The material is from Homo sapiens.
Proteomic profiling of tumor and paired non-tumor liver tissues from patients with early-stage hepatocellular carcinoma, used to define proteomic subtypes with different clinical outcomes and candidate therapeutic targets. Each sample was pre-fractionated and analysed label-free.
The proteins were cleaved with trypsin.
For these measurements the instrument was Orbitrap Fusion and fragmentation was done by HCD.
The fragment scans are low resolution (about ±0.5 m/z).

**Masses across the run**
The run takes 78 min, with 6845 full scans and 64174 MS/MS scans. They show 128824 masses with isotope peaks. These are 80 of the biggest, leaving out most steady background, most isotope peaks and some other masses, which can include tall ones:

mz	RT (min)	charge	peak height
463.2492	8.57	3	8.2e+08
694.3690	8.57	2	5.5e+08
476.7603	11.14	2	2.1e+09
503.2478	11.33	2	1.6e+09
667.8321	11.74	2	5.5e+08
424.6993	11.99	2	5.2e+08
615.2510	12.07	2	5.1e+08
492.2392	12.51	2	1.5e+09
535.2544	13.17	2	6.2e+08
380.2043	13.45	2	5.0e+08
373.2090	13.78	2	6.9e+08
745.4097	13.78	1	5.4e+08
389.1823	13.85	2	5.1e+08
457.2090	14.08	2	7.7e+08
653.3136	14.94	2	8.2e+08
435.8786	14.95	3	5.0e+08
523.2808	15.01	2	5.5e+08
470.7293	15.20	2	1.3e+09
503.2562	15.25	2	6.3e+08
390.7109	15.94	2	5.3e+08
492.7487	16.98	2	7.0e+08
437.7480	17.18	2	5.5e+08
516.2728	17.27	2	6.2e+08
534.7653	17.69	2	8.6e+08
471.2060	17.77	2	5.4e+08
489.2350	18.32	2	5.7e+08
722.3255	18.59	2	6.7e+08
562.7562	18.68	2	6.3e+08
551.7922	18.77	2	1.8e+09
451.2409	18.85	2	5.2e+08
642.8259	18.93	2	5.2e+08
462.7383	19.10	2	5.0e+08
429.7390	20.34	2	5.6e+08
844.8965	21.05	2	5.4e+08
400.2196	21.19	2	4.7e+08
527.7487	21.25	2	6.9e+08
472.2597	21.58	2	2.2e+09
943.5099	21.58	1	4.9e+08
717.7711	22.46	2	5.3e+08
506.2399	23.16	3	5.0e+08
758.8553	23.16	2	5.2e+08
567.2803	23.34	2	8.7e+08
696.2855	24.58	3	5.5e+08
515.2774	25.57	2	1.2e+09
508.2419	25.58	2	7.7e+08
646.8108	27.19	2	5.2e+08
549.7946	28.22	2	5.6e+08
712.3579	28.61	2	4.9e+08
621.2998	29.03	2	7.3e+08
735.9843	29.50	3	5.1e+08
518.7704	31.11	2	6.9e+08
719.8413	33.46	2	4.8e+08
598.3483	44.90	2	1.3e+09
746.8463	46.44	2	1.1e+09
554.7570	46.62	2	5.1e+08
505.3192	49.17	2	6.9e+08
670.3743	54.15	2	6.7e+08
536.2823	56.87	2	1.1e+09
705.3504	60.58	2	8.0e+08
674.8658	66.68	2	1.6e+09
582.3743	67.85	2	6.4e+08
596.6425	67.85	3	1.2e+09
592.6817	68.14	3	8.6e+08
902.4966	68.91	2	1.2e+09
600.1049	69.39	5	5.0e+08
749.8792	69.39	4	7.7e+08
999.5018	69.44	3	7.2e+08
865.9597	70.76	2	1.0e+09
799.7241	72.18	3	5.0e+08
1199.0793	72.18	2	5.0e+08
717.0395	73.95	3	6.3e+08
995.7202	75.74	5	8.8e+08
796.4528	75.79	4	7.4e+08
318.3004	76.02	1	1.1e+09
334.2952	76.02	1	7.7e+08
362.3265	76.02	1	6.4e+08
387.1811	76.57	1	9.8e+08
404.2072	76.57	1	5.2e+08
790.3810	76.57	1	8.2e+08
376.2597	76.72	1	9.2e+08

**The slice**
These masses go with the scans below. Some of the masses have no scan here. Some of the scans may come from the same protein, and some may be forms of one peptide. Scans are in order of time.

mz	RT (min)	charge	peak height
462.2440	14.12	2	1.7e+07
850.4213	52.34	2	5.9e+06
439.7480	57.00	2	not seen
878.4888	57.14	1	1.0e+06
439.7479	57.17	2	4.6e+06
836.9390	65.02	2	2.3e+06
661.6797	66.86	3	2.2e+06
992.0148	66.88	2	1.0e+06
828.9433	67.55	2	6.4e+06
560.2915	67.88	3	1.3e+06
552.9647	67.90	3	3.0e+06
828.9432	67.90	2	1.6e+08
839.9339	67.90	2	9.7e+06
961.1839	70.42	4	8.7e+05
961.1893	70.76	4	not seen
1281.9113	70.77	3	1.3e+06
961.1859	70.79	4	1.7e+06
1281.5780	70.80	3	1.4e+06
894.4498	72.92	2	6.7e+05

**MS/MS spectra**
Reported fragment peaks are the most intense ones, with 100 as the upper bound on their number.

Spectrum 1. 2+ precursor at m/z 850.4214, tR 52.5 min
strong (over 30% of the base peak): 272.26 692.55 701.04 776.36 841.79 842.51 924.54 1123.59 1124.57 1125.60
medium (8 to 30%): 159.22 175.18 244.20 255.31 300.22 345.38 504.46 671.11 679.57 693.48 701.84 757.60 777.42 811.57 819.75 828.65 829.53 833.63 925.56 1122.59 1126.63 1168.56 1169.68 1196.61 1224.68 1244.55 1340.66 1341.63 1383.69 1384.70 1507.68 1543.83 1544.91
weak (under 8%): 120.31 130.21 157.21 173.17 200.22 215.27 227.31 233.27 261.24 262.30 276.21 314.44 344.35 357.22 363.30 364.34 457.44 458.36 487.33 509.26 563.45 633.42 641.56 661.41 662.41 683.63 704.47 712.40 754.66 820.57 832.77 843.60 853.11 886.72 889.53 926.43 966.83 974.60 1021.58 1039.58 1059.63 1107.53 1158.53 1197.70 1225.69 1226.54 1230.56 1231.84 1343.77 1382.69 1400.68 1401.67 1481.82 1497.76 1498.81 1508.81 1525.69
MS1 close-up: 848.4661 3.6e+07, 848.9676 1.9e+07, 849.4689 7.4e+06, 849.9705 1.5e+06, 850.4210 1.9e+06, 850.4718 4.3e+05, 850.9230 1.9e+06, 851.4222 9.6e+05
ID: unassigned

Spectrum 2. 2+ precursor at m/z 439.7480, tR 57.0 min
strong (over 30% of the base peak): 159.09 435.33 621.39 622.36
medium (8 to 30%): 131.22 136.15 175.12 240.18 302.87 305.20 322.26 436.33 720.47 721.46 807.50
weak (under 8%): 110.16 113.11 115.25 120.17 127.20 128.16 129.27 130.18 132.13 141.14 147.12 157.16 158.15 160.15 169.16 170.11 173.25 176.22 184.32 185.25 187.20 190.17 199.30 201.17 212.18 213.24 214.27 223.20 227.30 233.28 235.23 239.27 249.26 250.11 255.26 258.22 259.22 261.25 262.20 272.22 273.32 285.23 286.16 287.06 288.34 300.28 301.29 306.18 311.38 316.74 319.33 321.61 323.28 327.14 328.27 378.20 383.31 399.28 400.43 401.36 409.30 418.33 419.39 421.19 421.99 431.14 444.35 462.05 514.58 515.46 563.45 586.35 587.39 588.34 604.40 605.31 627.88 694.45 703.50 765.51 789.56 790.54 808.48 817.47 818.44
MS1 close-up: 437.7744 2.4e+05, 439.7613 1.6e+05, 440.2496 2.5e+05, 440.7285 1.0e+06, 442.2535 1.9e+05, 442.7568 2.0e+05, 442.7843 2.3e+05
ID: ASVWLFR
Chance of being right: 99%
Peak labels: y(4)+ = 621.39, y(4)+ isotope = 622.36, y(3)+ = 435.33, y(5)+ = 720.47, y(1)+ = 175.12, y(2)+ = 322.26, y(6)+ = 807.50, y(5)+ isotope = 721.46, y(3)+ isotope = 436.33, y(2)-NH3+ = 305.20, a(2)+ = 131.22, b(3)-H2O+ = 240.18, b(3)+ = 258.22, imm. F = 120.17, y(6)+ isotope = 808.48, y(4)-NH3+ = 604.40, y(3)-NH3+ = 418.33, y(1)-NH3+ = 158.15, b(2)-H2O+ = 141.14, y(6)-H2O+ = 789.56, b(4)+ = 444.35

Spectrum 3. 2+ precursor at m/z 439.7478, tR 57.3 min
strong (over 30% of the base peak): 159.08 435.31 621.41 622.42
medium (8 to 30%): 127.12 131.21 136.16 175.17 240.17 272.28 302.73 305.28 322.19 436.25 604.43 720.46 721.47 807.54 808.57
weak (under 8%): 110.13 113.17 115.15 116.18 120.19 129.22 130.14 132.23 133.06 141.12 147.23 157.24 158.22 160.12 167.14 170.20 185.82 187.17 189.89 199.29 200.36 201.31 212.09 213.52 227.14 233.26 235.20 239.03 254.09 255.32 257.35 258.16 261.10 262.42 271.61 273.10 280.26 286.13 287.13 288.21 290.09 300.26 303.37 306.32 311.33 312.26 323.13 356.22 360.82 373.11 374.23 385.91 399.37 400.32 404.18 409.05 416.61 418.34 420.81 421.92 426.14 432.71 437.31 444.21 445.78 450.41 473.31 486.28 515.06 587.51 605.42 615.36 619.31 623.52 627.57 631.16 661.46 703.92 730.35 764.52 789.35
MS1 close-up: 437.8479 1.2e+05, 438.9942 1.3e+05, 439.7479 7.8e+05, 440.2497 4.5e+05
The same precursor as scan 2 and at about the same time. The peaks in common include scan 2's b(3)+, y(1)+, y(2)+, y(3)+, y(4)+, y(5)+ and y(6)+.
ID: ASVWLFR
Chance of being right: 99%
Peak labels: y(4)+ = 621.41, y(3)+ = 435.31, y(4)+ isotope = 622.42, y(5)+ = 720.46, y(1)+ = 175.17, y(6)+ = 807.54, y(3)+ isotope = 436.25, a(2)+ = 131.21, y(2)-NH3+ = 305.28, y(2)+ = 322.19, y(4)-NH3+ = 604.43, y(6)+ isotope = 808.57, b(3)-H2O+ = 240.17, b(3)+ = 258.16, imm. F = 120.19, y(3)-NH3+ = 418.34, y(1)-NH3+ = 158.22, b(2)-H2O+ = 141.12, y(4)-NH3+ isotope = 605.42

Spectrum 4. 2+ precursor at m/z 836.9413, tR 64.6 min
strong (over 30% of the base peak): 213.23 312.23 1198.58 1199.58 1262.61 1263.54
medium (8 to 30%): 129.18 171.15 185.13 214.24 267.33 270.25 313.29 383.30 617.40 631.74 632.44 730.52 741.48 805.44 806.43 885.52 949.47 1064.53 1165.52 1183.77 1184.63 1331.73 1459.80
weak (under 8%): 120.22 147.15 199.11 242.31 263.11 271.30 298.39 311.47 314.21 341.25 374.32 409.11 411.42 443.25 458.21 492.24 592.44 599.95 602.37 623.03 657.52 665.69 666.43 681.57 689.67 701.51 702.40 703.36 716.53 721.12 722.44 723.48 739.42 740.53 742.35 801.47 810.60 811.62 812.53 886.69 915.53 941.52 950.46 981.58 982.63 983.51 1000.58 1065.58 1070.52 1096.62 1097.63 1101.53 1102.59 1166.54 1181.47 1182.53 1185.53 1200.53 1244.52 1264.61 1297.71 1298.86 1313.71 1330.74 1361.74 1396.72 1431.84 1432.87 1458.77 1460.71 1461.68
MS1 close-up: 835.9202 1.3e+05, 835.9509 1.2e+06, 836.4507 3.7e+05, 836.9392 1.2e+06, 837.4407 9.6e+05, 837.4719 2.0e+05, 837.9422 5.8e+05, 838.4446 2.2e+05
ID: VLVVPTDGSPWLSM[+15.9949]R
Chance of being right: 99%
Peak labels: b(2)+ = 213.23, y(11)+ = 1262.61, b(3)+ = 312.23, y(11)+ isotope = 1263.54, a(2)+ = 185.13, y(11)++ = 631.74, y(8)+ = 949.47, y(6)+ = 805.44, y(10)+ = 1165.52, y(9)+ = 1064.53, y(6)+ isotope = 806.43, a(4)+ = 383.30, y(8)+ isotope = 950.46, y(12)+ = 1361.74, y(3)+ = 409.11, b(4)+ = 411.42, y(10)+ isotope = 1166.54, y(11)-H2O+ = 1244.52, y(9)+ isotope = 1065.58

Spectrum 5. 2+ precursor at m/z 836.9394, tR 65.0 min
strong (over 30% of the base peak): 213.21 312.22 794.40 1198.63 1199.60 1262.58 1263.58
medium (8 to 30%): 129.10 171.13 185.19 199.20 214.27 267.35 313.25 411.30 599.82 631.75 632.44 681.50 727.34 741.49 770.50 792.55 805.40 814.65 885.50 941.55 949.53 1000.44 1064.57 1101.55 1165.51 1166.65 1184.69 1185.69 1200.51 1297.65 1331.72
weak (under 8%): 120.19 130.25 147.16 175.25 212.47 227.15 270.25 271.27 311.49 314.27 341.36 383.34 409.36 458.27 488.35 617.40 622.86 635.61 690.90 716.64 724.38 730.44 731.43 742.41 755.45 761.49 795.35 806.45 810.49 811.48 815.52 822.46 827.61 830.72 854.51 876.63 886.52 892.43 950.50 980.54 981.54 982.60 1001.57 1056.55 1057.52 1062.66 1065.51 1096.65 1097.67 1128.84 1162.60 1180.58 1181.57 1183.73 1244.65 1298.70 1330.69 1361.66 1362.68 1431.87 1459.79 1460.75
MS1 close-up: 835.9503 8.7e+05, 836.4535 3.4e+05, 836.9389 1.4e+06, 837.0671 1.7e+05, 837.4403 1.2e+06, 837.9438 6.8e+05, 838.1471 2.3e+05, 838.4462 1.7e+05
The same precursor as scan 4 and at about the same time. Recurring here: scan 4's b(4)+, y(6)+, y(8)+, y(9)+, y(10)+, y(11)+, y(11)++ and y(12)+.
ID: VLVVPTDGSPWLSM[+15.9949]R
Chance of being right: 99%
Peak labels: y(11)+ = 1262.58, b(2)+ = 213.21, b(3)+ = 312.22, y(11)+ isotope = 1263.58, a(2)+ = 185.19, y(6)+ = 805.40, y(11)++ = 631.75, y(10)+ = 1165.51, y(8)+ = 949.53, y(9)+ = 1064.57, b(4)+ = 411.30, y(10)+ isotope = 1166.65, y(12)++ = 681.50, y(12)+ = 1361.66, y(11)-H2O+ = 1244.65, y(6)+ isotope = 806.45, y(9)+ isotope = 1065.51, a(4)+ = 383.34, y(12)+ isotope = 1362.68, y(7)+ = 892.43, y(8)+ isotope = 950.50, b(7)+ = 724.38, y(1)+ = 175.25

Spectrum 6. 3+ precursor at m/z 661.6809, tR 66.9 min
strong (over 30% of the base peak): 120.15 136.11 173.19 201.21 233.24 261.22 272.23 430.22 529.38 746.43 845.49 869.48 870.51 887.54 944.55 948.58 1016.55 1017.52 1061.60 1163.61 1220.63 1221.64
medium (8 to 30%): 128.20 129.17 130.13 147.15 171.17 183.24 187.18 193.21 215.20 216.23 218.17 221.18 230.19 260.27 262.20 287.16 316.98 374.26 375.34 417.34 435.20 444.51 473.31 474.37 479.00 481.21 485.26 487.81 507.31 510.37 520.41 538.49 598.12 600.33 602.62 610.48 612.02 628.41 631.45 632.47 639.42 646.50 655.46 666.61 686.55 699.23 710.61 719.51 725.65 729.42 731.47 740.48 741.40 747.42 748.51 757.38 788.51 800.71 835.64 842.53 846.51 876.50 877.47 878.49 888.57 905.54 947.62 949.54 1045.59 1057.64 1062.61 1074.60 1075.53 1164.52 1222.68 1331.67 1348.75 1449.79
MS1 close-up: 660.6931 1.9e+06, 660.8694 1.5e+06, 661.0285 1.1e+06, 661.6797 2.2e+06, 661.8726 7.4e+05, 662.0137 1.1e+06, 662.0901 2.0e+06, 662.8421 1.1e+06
ID: VTLGYTQGFFETEHLLK
Chance of being right: 99%
Peak labels: imm. Y = 136.11, imm. F = 120.15, y(10)+ = 1220.63, y(8)+ = 1016.55, a(2)+ = 173.19, y(10)+ isotope = 1221.64, y(7)+ = 869.48, y(8)+ isotope = 1017.52, b(2)+ = 201.21, y(9)+ = 1163.61, y(3)++ = 187.18, y(6)+ = 740.48, y(14)++ = 835.64, y(4)+ = 510.37, y(12)++ = 725.65, y(12)+ = 1449.79, y(1)+ = 147.15, y(2)+ = 260.27, y(11)+ = 1348.75, y(7)++ = 435.20, y(5)+ = 639.42, y(9)+ isotope = 1164.52, y(6)+ isotope = 741.40, y(11)-NH3+ = 1331.67

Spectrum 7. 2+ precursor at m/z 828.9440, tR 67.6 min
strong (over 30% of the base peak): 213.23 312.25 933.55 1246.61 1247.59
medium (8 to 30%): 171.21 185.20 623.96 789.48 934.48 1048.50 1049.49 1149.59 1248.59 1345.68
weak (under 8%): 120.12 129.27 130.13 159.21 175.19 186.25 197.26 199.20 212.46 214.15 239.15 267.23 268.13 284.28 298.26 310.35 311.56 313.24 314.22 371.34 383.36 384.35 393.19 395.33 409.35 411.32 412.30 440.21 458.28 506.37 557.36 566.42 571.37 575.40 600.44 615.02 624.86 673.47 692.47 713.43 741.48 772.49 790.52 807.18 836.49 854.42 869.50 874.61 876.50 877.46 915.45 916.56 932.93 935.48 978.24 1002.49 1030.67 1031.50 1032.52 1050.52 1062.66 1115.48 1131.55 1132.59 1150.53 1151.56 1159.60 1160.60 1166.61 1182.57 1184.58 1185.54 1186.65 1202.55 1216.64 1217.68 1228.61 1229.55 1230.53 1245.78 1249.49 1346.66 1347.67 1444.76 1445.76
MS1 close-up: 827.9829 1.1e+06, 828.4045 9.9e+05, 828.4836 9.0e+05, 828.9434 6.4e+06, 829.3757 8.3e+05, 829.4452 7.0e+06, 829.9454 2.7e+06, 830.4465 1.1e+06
Against scan 5, this peptide measures about 15.99 Da lighter. The peaks in common include scan 5's b(2)+, b(3)+, b(4)+ and y(1)+. Shifted by that mass: scan 5's y(6)+ to 789.48, y(7)+ to 876.50, y(8)+ to 933.55, y(9)+ to 1048.50, y(10)+ to 1149.59.
ID: VLVVPTDGSPWLSMR
Chance of being right: 99%
Peak labels: y(11)+ = 1246.61, b(2)+ = 213.23, y(11)+ isotope = 1247.59, b(3)+ = 312.25, y(8)+ = 933.55, y(9)+ = 1048.50, y(11)++ = 623.96, y(10)+ = 1149.59, a(2)+ = 185.20, y(8)+ isotope = 934.48, y(9)+ isotope = 1049.49, y(6)+ = 789.48, y(12)+ = 1345.68, y(10)+ isotope = 1150.53, y(11)-H2O+ = 1228.61, y(12)+ isotope = 1346.66, y(7)+ = 876.50, b(4)+ = 411.32, a(4)+ = 383.36, y(6)+ isotope = 790.52, y(13)+ = 1444.76, y(12)++ = 673.47, y(9)-NH3+ = 1031.50, y(3)+ = 393.19, y(1)+ = 175.19, y(10)++ = 575.40, y(13)+ isotope = 1445.76, y(9)-NH3+ isotope = 1032.52, y(7)+ isotope = 877.46, b(4)+ isotope = 412.30

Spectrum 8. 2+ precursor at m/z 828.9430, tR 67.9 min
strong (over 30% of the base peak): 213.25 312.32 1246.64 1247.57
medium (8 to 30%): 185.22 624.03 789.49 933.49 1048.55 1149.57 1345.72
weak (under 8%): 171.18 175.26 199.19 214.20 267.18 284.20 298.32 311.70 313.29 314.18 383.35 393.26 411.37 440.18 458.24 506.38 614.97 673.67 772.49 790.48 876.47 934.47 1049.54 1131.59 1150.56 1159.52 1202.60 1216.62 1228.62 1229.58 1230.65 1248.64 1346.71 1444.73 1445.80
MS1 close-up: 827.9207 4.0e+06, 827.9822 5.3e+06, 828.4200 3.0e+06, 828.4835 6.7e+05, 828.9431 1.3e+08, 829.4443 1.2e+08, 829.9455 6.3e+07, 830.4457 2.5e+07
The same precursor as scan 7 and at about the same time. The peaks in common include that scan's y(8)+, y(9)+, y(10)+, y(11)+, y(11)++, y(12)+, y(12)++ and y(13)+.
ID: VLVVPTDGSPWLSMR
Chance of being right: 99%
Peak labels: y(11)+ = 1246.64, y(11)+ isotope = 1247.57, b(2)+ = 213.25, b(3)+ = 312.32, y(8)+ = 933.49, y(11)++ = 624.03, a(2)+ = 185.22, y(10)+ = 1149.57, y(9)+ = 1048.55, y(6)+ = 789.49, y(12)+ = 1345.72, y(8)+ isotope = 934.47, y(10)+ isotope = 1150.56, y(12)+ isotope = 1346.71, y(13)+ = 1444.73, y(11)-H2O+ = 1228.62, y(9)+ isotope = 1049.54, y(6)+ isotope = 790.48, y(7)+ = 876.47, y(13)+ isotope = 1445.80, y(11)-H2O++ = 614.97, y(3)+ = 393.26, a(4)+ = 383.35, y(12)++ = 673.67, b(4)+ = 411.37, y(1)+ = 175.26, y(4)+ = 506.38, y(10)-H2O+ = 1131.59

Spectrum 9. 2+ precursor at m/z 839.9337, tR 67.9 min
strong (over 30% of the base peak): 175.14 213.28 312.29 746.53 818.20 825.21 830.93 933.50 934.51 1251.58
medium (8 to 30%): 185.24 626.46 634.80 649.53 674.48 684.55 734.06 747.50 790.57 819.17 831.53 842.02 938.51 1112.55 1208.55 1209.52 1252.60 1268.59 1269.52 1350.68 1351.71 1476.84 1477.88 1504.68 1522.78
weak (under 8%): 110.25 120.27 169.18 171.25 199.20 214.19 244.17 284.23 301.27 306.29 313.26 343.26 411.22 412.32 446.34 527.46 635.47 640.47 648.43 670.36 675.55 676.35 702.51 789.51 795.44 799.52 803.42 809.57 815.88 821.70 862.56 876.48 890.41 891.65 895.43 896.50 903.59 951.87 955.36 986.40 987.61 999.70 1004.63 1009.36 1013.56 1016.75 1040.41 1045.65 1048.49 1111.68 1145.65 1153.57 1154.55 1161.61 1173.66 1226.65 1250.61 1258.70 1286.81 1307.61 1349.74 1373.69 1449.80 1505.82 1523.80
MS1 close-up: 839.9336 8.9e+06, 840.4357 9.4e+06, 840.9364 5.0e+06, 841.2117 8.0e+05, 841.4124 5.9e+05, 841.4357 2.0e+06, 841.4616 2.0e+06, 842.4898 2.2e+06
Against scan 7, the neutral mass is about 21.98 Da heavier. Shared peaks include scan 7's b(2)+, b(3)+, b(4)+, y(1)+, y(6)+, y(7)+ and y(8)+. Shifted by that mass, divided by the ion's charge: scan 7's y(11)+ to 1268.59, y(11)++ to 634.80, y(12)++ to 684.55.
ID: VLVVPTDGSPWLSMR and a sodium ion in place of a proton (+21.982 Da), position not fixed by the fragments
Chance of being right: 90%
Peak labels: y(8)+ = 933.50, b(7)+ = 746.53, y(11)-NH3+ = 1251.58, b(2)+ = 213.28, b(3)+ = 312.29, y(8)+ isotope = 934.51, y(1)+ = 175.14, parent-H2O++ = 830.93, y(11)-NH3+ isotope = 1252.60, b(7)+ isotope = 747.50, a(2)+ = 185.24, a(14)+ = 1476.84, y(11)+ = 1268.59, y(13)++ = 734.06, y(12)++ = 684.55, y(5)-H2O+ = 674.48, y(14)++ = 790.57, y(11)++ = 634.80, y(12)-NH3+ = 1350.68, b(14)+ = 1504.68, y(11)+ isotope = 1269.52, y(12)-NH3+ isotope = 1351.71, y(10)-NH3+ = 1154.55, y(11)-H2O+ = 1250.61, a(12)+ = 1258.70, b(13)+ = 1373.69, a(11)+ = 1145.65, b(9)+ = 890.41, b(11)+ = 1173.66, b(14)+ isotope = 1505.82, y(6)+ = 789.51, y(13)-NH3+ = 1449.80, b(8)+ = 803.42, y(7)+ = 876.48, y(10)-H2O+ = 1153.57, y(2)+ = 306.29, a(3)+ = 284.23, y(12)-H2O+ = 1349.74, b(12)+ = 1286.81, y(5)-H2O+ isotope = 675.55, b(4)+ = 411.22

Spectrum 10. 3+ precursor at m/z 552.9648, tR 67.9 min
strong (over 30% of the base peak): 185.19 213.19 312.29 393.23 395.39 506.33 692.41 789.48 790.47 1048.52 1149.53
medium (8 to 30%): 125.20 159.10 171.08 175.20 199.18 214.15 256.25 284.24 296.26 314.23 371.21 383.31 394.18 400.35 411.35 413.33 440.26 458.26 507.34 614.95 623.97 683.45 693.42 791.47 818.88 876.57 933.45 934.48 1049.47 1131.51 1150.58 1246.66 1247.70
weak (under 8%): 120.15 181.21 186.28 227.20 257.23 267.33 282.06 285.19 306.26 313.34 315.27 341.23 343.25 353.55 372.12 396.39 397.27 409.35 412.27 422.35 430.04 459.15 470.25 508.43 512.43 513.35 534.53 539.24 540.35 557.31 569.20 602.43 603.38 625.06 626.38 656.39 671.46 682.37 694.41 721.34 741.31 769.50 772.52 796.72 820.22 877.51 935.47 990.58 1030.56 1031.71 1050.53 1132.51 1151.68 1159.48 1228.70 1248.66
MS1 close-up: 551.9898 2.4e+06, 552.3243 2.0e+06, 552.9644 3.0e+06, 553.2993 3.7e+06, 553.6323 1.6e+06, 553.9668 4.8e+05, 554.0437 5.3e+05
Same neutral mass as scan 7, at another charge and at about the same time. The peaks in common include scan 7's y(1)+, y(3)+, y(6)+, y(7)+, y(8)+, y(9)+, y(10)+ and y(11)+.
ID: VLVVPTDGSPWLSMR
Chance of being right: 99%
Peak labels: y(6)+ = 789.48, b(2)+ = 213.19, y(5)+ = 692.41, y(4)+ = 506.33, y(6)++ = 395.39, a(2)+ = 185.19, b(3)+ = 312.29, y(6)+ isotope = 790.47, y(9)+ = 1048.52, y(10)+ = 1149.53, y(3)+ = 393.23, y(11)++ or b(12)-H2O++ = 623.97, y(5)+ isotope = 693.42, y(8)+ = 933.45, a(3)+ = 284.24, y(9)+ isotope = 1049.47, y(10)+ isotope = 1150.58, y(1)+ = 175.20, y(8)-H2O++ = 458.26, y(4)+ isotope = 507.34, b(4)+ = 411.35, y(11)-H2O++ = 614.95, y(11)+ = 1246.66, imm. W = 159.10, y(3)+ isotope = 394.18, y(8)+ isotope = 934.48, y(7)+ = 876.57, a(4)+ = 383.31, y(11)+ isotope = 1247.70, y(9)-H2O+ = 1030.56, y(2)+ = 306.26, y(9)-H2O+ isotope = 1031.71

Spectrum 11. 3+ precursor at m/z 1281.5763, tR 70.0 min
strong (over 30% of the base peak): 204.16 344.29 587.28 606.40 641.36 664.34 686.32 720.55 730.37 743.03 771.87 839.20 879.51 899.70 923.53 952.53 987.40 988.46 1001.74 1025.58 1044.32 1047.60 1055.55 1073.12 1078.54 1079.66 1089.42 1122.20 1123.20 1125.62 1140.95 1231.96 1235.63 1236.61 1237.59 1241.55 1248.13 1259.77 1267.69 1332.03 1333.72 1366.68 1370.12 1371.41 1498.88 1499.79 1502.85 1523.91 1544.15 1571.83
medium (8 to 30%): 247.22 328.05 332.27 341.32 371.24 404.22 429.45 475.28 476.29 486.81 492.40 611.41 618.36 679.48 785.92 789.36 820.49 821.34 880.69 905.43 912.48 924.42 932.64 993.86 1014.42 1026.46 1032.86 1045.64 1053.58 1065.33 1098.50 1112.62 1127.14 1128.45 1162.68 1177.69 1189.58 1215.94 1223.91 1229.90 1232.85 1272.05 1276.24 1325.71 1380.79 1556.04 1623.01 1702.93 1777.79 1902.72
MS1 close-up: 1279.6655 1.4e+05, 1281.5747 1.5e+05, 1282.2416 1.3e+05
ID: AFITHAGSHGVYESIC[+57.0215]N[+0.9840]GVPM[+15.9949]VMMPLFGDQMDNAK at M+1
Chance of being right: 80%
Peak labels: y(22)++ = 1236.61, y(11)+ = 1235.63, b(19)++ = 1001.74, b(11)+ = 1078.54, b(12)+ = 1241.55, y(9)+ = 1025.58, b(6)+ = 641.36, y(12)+ = 1366.68, b(17)++ = 923.53, b(13)++ = 686.32, b(15)++ = 785.92, y(3)+ or b(3)+ = 332.27, y(7)+ = 821.34, y(9)+ isotope = 1026.46, y(11)++ = 618.36

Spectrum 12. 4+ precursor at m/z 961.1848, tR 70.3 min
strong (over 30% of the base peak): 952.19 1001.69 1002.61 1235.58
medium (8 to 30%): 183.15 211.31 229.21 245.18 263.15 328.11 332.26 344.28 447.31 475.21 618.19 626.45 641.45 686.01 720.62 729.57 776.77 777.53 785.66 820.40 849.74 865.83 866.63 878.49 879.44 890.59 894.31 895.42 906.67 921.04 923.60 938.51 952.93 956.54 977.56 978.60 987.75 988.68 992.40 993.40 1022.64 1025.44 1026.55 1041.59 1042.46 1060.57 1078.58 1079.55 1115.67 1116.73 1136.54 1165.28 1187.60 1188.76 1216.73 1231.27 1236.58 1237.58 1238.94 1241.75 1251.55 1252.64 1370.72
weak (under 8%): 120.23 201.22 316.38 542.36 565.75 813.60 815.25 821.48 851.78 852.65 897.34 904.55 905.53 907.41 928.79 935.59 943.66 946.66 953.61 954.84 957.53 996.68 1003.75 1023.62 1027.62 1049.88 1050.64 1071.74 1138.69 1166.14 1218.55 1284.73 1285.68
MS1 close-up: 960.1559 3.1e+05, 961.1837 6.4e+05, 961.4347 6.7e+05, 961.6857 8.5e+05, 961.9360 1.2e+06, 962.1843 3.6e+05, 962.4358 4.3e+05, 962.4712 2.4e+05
ID: AFITHAGSHGVYESIC[+57.0215]N[+0.9840]GVPMVM[+15.9949]MPLFGDQMDNAK
Chance of being right: 45%
Also possible: AFITHAGSHGVYESIC[+57.0215]N[+0.9840]GVPMVMM[+15.9949]PLFGDQMDNAK (40%); AFITHAGSHGVYESIC[+57.0215]N[+0.9840]GVPM[+15.9949]VMMPLFGDQMDNAK (5%)
Positional isomers that this scan does not fully resolve.
Peak labels, taking the likeliest candidate: b(19)++ = 1001.69, b(18)++ = 952.19, y(11)+ = 1235.58, b(17)++ = 923.60, b(11)+ = 1078.58, b(21)++ = 1115.67, y(9)+ = 1025.44, b(14)++ = 729.57, b(13)++ = 686.01, y(8)+ = 878.49, y(16)++ = 921.04, b(16)++ = 865.83, y(20)++ = 1136.54, b(13)+ = 1370.72, b(11)-H2O+ = 1060.57, b(11)+ isotope = 1079.55, b(6)+ = 641.45, b(12)+ = 1241.75, b(23)++ = 1238.94, y(3)+ or b(3)+ = 332.26, y(4)+ = 447.31, y(10)+ = 1138.69, a(5)+ = 542.36, imm. F = 120.23, y(11)-NH3+ = 1218.55, b(20)++ = 1049.88, b(9)-H2O+ = 904.55

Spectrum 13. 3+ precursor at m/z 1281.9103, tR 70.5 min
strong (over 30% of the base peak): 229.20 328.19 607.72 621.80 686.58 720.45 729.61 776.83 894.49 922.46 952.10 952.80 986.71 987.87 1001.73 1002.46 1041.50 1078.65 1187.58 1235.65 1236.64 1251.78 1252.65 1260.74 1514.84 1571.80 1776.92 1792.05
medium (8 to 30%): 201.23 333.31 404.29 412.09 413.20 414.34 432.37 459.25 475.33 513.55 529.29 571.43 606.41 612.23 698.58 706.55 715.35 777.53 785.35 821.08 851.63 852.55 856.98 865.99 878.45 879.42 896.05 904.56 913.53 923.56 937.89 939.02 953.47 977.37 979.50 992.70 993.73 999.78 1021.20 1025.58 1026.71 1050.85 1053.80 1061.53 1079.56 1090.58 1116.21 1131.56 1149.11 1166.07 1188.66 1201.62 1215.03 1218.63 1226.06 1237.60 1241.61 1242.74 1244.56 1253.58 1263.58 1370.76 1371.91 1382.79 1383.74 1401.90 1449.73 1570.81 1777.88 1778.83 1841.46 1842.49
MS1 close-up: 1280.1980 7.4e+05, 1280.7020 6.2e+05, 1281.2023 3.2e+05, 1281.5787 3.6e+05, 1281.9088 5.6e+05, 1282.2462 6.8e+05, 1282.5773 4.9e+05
ID: AFITHAGSHGVYESIC[+57.0215]N[+0.9840]GVPMVM[+15.9949]MPLFGDQMDNAK at M+2
Chance of being right: 85%
Peak labels: b(19)++ = 1001.73, y(11)+ = 1235.65, b(11)+ = 1078.65, b(14)++ = 729.61, b(9)+ = 922.46, b(18)++ = 952.10, b(12)++ = 621.80, b(15)+ = 1570.81, y(9)+ = 1025.58, b(10)+ = 979.50, b(13)+ = 1370.76, b(13)+ isotope = 1371.91, b(9)-H2O+ = 904.56, y(8)+ = 878.45, y(6)+ = 706.55, b(12)+ = 1241.61, y(24)++ = 1382.79, b(11)+ isotope = 1079.56, y(9)++ = 513.55, b(7)+ = 698.58, b(8)+ = 785.35, b(19)-H2O++ = 992.70, b(16)++ = 865.99, y(2)-NH3+ or b(2)-H2O+ = 201.23, y(9)+ isotope = 1026.71, y(11)-NH3+ = 1218.63

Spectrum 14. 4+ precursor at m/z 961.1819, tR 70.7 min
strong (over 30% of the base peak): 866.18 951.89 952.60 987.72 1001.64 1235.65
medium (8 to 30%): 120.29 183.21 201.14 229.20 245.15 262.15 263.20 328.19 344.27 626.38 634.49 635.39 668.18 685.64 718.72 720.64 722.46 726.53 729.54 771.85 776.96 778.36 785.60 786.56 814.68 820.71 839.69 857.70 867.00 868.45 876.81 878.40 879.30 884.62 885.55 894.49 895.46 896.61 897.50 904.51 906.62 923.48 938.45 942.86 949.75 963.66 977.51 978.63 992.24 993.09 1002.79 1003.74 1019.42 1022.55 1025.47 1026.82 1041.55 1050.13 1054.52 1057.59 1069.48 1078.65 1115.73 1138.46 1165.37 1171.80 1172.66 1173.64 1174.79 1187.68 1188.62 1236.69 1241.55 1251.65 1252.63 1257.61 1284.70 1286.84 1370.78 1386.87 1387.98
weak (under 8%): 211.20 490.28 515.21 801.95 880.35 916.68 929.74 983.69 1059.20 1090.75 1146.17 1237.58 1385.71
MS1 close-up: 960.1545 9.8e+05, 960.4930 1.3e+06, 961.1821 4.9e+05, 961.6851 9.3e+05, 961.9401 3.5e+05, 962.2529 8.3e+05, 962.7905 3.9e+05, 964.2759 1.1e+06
ID: AFITHAGSHGVYESIC[+57.0215]N[+0.9840]GVPMVMM[+15.9949]PLFGDQMDNAK
Chance of being right: 30%
Also possible: AFITHAGSHGVYESIC[+57.0215]N[+0.9840]GVPMVM[+15.9949]MPLFGDQMDNAK (30%); AFITHAGSHGVYESIC[+57.0215]N[+0.9840]GVPMVMMPLFGDQM[+15.9949]DNAK (25%); AFITHAGSHGVYESIC[+57.0215]N[+0.9840]GVPM[+15.9949]VMMPLFGDQMDNAK (10%)
Positional isomers that this scan does not fully resolve.
Peak labels, taking the likeliest candidate: b(19)++ = 1001.64, y(11)+ = 1235.65, b(18)++ = 951.89, b(16)++ = 866.18, y(9)+ = 1025.47, b(14)++ = 729.54, b(17)++ = 923.48, b(21)++ = 1115.73, b(11)+ = 1078.65, b(20)++ = 1050.13, b(9)-H2O+ = 904.51, b(8)+ = 785.60, y(8)+ = 878.40, imm. F = 120.29, y(10)+ = 1138.46, b(13)+ = 1370.78, b(2)-H2O+ or y(2)-NH3+ = 201.14, b(8)+ isotope = 786.56, b(12)+ = 1241.55, b(10)++ = 490.28

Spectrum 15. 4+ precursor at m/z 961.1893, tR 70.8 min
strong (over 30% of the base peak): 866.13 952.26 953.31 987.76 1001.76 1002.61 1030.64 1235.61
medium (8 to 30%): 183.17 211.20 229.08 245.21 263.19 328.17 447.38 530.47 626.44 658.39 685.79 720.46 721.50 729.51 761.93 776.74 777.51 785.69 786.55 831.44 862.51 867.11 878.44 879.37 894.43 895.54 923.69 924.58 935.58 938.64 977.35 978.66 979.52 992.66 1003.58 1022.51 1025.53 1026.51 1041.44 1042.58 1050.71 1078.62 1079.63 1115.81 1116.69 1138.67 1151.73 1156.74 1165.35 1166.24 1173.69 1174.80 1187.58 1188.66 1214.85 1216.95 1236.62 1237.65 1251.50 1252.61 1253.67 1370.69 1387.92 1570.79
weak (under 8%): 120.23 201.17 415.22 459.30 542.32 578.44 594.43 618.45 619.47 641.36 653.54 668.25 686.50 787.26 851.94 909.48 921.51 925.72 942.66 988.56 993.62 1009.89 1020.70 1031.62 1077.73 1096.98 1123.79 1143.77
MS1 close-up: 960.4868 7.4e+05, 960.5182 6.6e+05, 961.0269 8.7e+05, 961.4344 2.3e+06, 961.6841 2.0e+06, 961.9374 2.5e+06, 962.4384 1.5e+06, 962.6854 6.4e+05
ID: AFITHAGSHGVYESIC[+57.0215]N[+0.9840]GVPMVMM[+15.9949]PLFGDQMDNAK
Chance of being right: 35%
Also possible: AFITHAGSHGVYESIC[+57.0215]N[+0.9840]GVPMVM[+15.9949]MPLFGDQMDNAK (30%); AFITHAGSHGVYESIC[+57.0215]N[+0.9840]GVPM[+15.9949]VMMPLFGDQMDNAK (10%); AFITHAGSHGVYESIC[+57.0215]N[+0.9840]GVPMVMMPLFGDQM[+15.9949]DNAK (10%)
Positional isomers that this scan does not fully resolve.
Peak labels, taking the likeliest candidate: b(19)++ = 1001.76, b(18)++ = 952.26, y(11)+ = 1235.61, b(16)++ = 866.13, b(21)++ = 1115.81, y(9)+ = 1025.53, b(19)-H2O++ = 992.66, b(14)++ = 729.51, b(17)++ = 923.69, b(11)+ = 1078.62, y(9)+ isotope = 1026.51, y(8)+ = 878.44, b(22)++ = 1165.35, y(10)+ = 1138.67, b(15)+ = 1570.79, b(13)++ = 685.79, b(13)+ = 1370.69, b(11)+ isotope = 1079.63, y(4)+ = 447.38, b(6)+ = 641.36, a(5)+ = 542.32, b(19)+++ = 668.25, y(11)++ = 618.45, y(5)+ = 578.44, imm. F = 120.23, b(4)-H2O+ = 415.22

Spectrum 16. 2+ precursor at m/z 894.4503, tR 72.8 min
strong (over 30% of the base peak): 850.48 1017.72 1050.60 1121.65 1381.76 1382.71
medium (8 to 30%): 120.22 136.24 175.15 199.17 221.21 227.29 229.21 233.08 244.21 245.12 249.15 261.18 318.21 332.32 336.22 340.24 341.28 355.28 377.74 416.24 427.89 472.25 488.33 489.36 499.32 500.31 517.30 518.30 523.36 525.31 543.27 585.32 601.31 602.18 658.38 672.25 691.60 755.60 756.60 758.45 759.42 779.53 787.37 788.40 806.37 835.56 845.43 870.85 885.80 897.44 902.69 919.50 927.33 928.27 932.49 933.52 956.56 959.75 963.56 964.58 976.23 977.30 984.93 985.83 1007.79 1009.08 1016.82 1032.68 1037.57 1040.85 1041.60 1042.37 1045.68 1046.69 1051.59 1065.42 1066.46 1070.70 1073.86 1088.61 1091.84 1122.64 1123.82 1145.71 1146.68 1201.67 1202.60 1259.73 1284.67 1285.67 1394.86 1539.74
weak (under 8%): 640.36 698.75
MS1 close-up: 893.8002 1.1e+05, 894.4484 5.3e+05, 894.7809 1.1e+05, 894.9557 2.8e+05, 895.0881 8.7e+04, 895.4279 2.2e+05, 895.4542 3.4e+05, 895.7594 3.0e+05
ID: TFSAPYASLASELFQR
Chance of being right: 99%
Peak labels: y(12)+ = 1381.76, y(12)+ isotope = 1382.71, y(9)+ = 1050.60, y(7)+ = 850.48, y(10)+ = 1121.65, a(2)+ = 221.21, b(3)-H2O+ = 318.21, y(11)+ = 1284.67, y(10)+ isotope = 1122.64, b(2)+ = 249.15, y(6)+ = 779.53, y(8)+ = 963.56, y(9)+ isotope = 1051.59, imm. F = 120.22, b(3)+ = 336.22, y(1)+ = 175.15, y(12)++ = 691.60, y(11)+ isotope = 1285.67, imm. Y = 136.24, y(14)+ = 1539.74

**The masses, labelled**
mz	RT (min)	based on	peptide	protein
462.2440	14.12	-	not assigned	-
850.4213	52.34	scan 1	not assigned	-
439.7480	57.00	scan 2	ASVWLFR	UGT1A4 (or a close relative)
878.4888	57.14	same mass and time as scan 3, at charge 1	ASVWLFR	UGT1A4 (or a close relative)
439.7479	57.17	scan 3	ASVWLFR	UGT1A4 (or a close relative)
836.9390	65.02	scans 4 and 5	VLVVPTDGSPWLSM[+15.9949]R	UGT1A4
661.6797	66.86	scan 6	VTLGYTQGFFETEHLLK	UGT1A4
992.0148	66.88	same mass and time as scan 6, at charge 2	VTLGYTQGFFETEHLLK	UGT1A4
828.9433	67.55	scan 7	VLVVPTDGSPWLSMR	UGT1A4
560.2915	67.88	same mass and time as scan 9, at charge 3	VLVVPTDGSPWLSMR plus a sodium ion in place of a proton (+21.982 Da), site not determined	UGT1A4
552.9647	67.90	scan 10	VLVVPTDGSPWLSMR	UGT1A4
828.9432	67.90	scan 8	VLVVPTDGSPWLSMR	UGT1A4
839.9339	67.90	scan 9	VLVVPTDGSPWLSMR plus a sodium ion in place of a proton (+21.982 Da), site not determined	UGT1A4
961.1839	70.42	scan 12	AFITHAGSHGVYESIC[+57.0215]N[+0.9840]GVPMVM[+15.9949]MPLFGDQMDNAK (site uncertain)	UGT1A4 (or a close relative)
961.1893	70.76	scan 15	AFITHAGSHGVYESIC[+57.0215]N[+0.9840]GVPMVMM[+15.9949]PLFGDQMDNAK (site uncertain)	UGT1A4 (or a close relative)
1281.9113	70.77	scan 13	AFITHAGSHGVYESIC[+57.0215]N[+0.9840]GVPMVM[+15.9949]MPLFGDQMDNAK at M+2	UGT1A4 (or a close relative)
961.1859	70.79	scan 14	AFITHAGSHGVYESIC[+57.0215]N[+0.9840]GVPMVMM[+15.9949]PLFGDQMDNAK (site uncertain)	UGT1A4 (or a close relative)
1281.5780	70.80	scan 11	AFITHAGSHGVYESIC[+57.0215]N[+0.9840]GVPM[+15.9949]VMMPLFGDQMDNAK at M+1 (uncertain)	UGT1A4 (or a close relative), if the peptide is right
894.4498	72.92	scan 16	TFSAPYASLASELFQR	UGT1A4

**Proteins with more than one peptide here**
- Scans 2, 3, 4, 5, 6, 7, 8, 9, 10, 12, 13, 14, 15 and 16: 5 peptides of UDP-glucuronosyltransferase 1A4 (UGT1A4, P22310). These scans cover residues 31-45, 92-108, 226-241, 252-258 and 369-403 of its 534 residues. 2 of the peptides could also come from a close relative. Scan 11 may belong here too.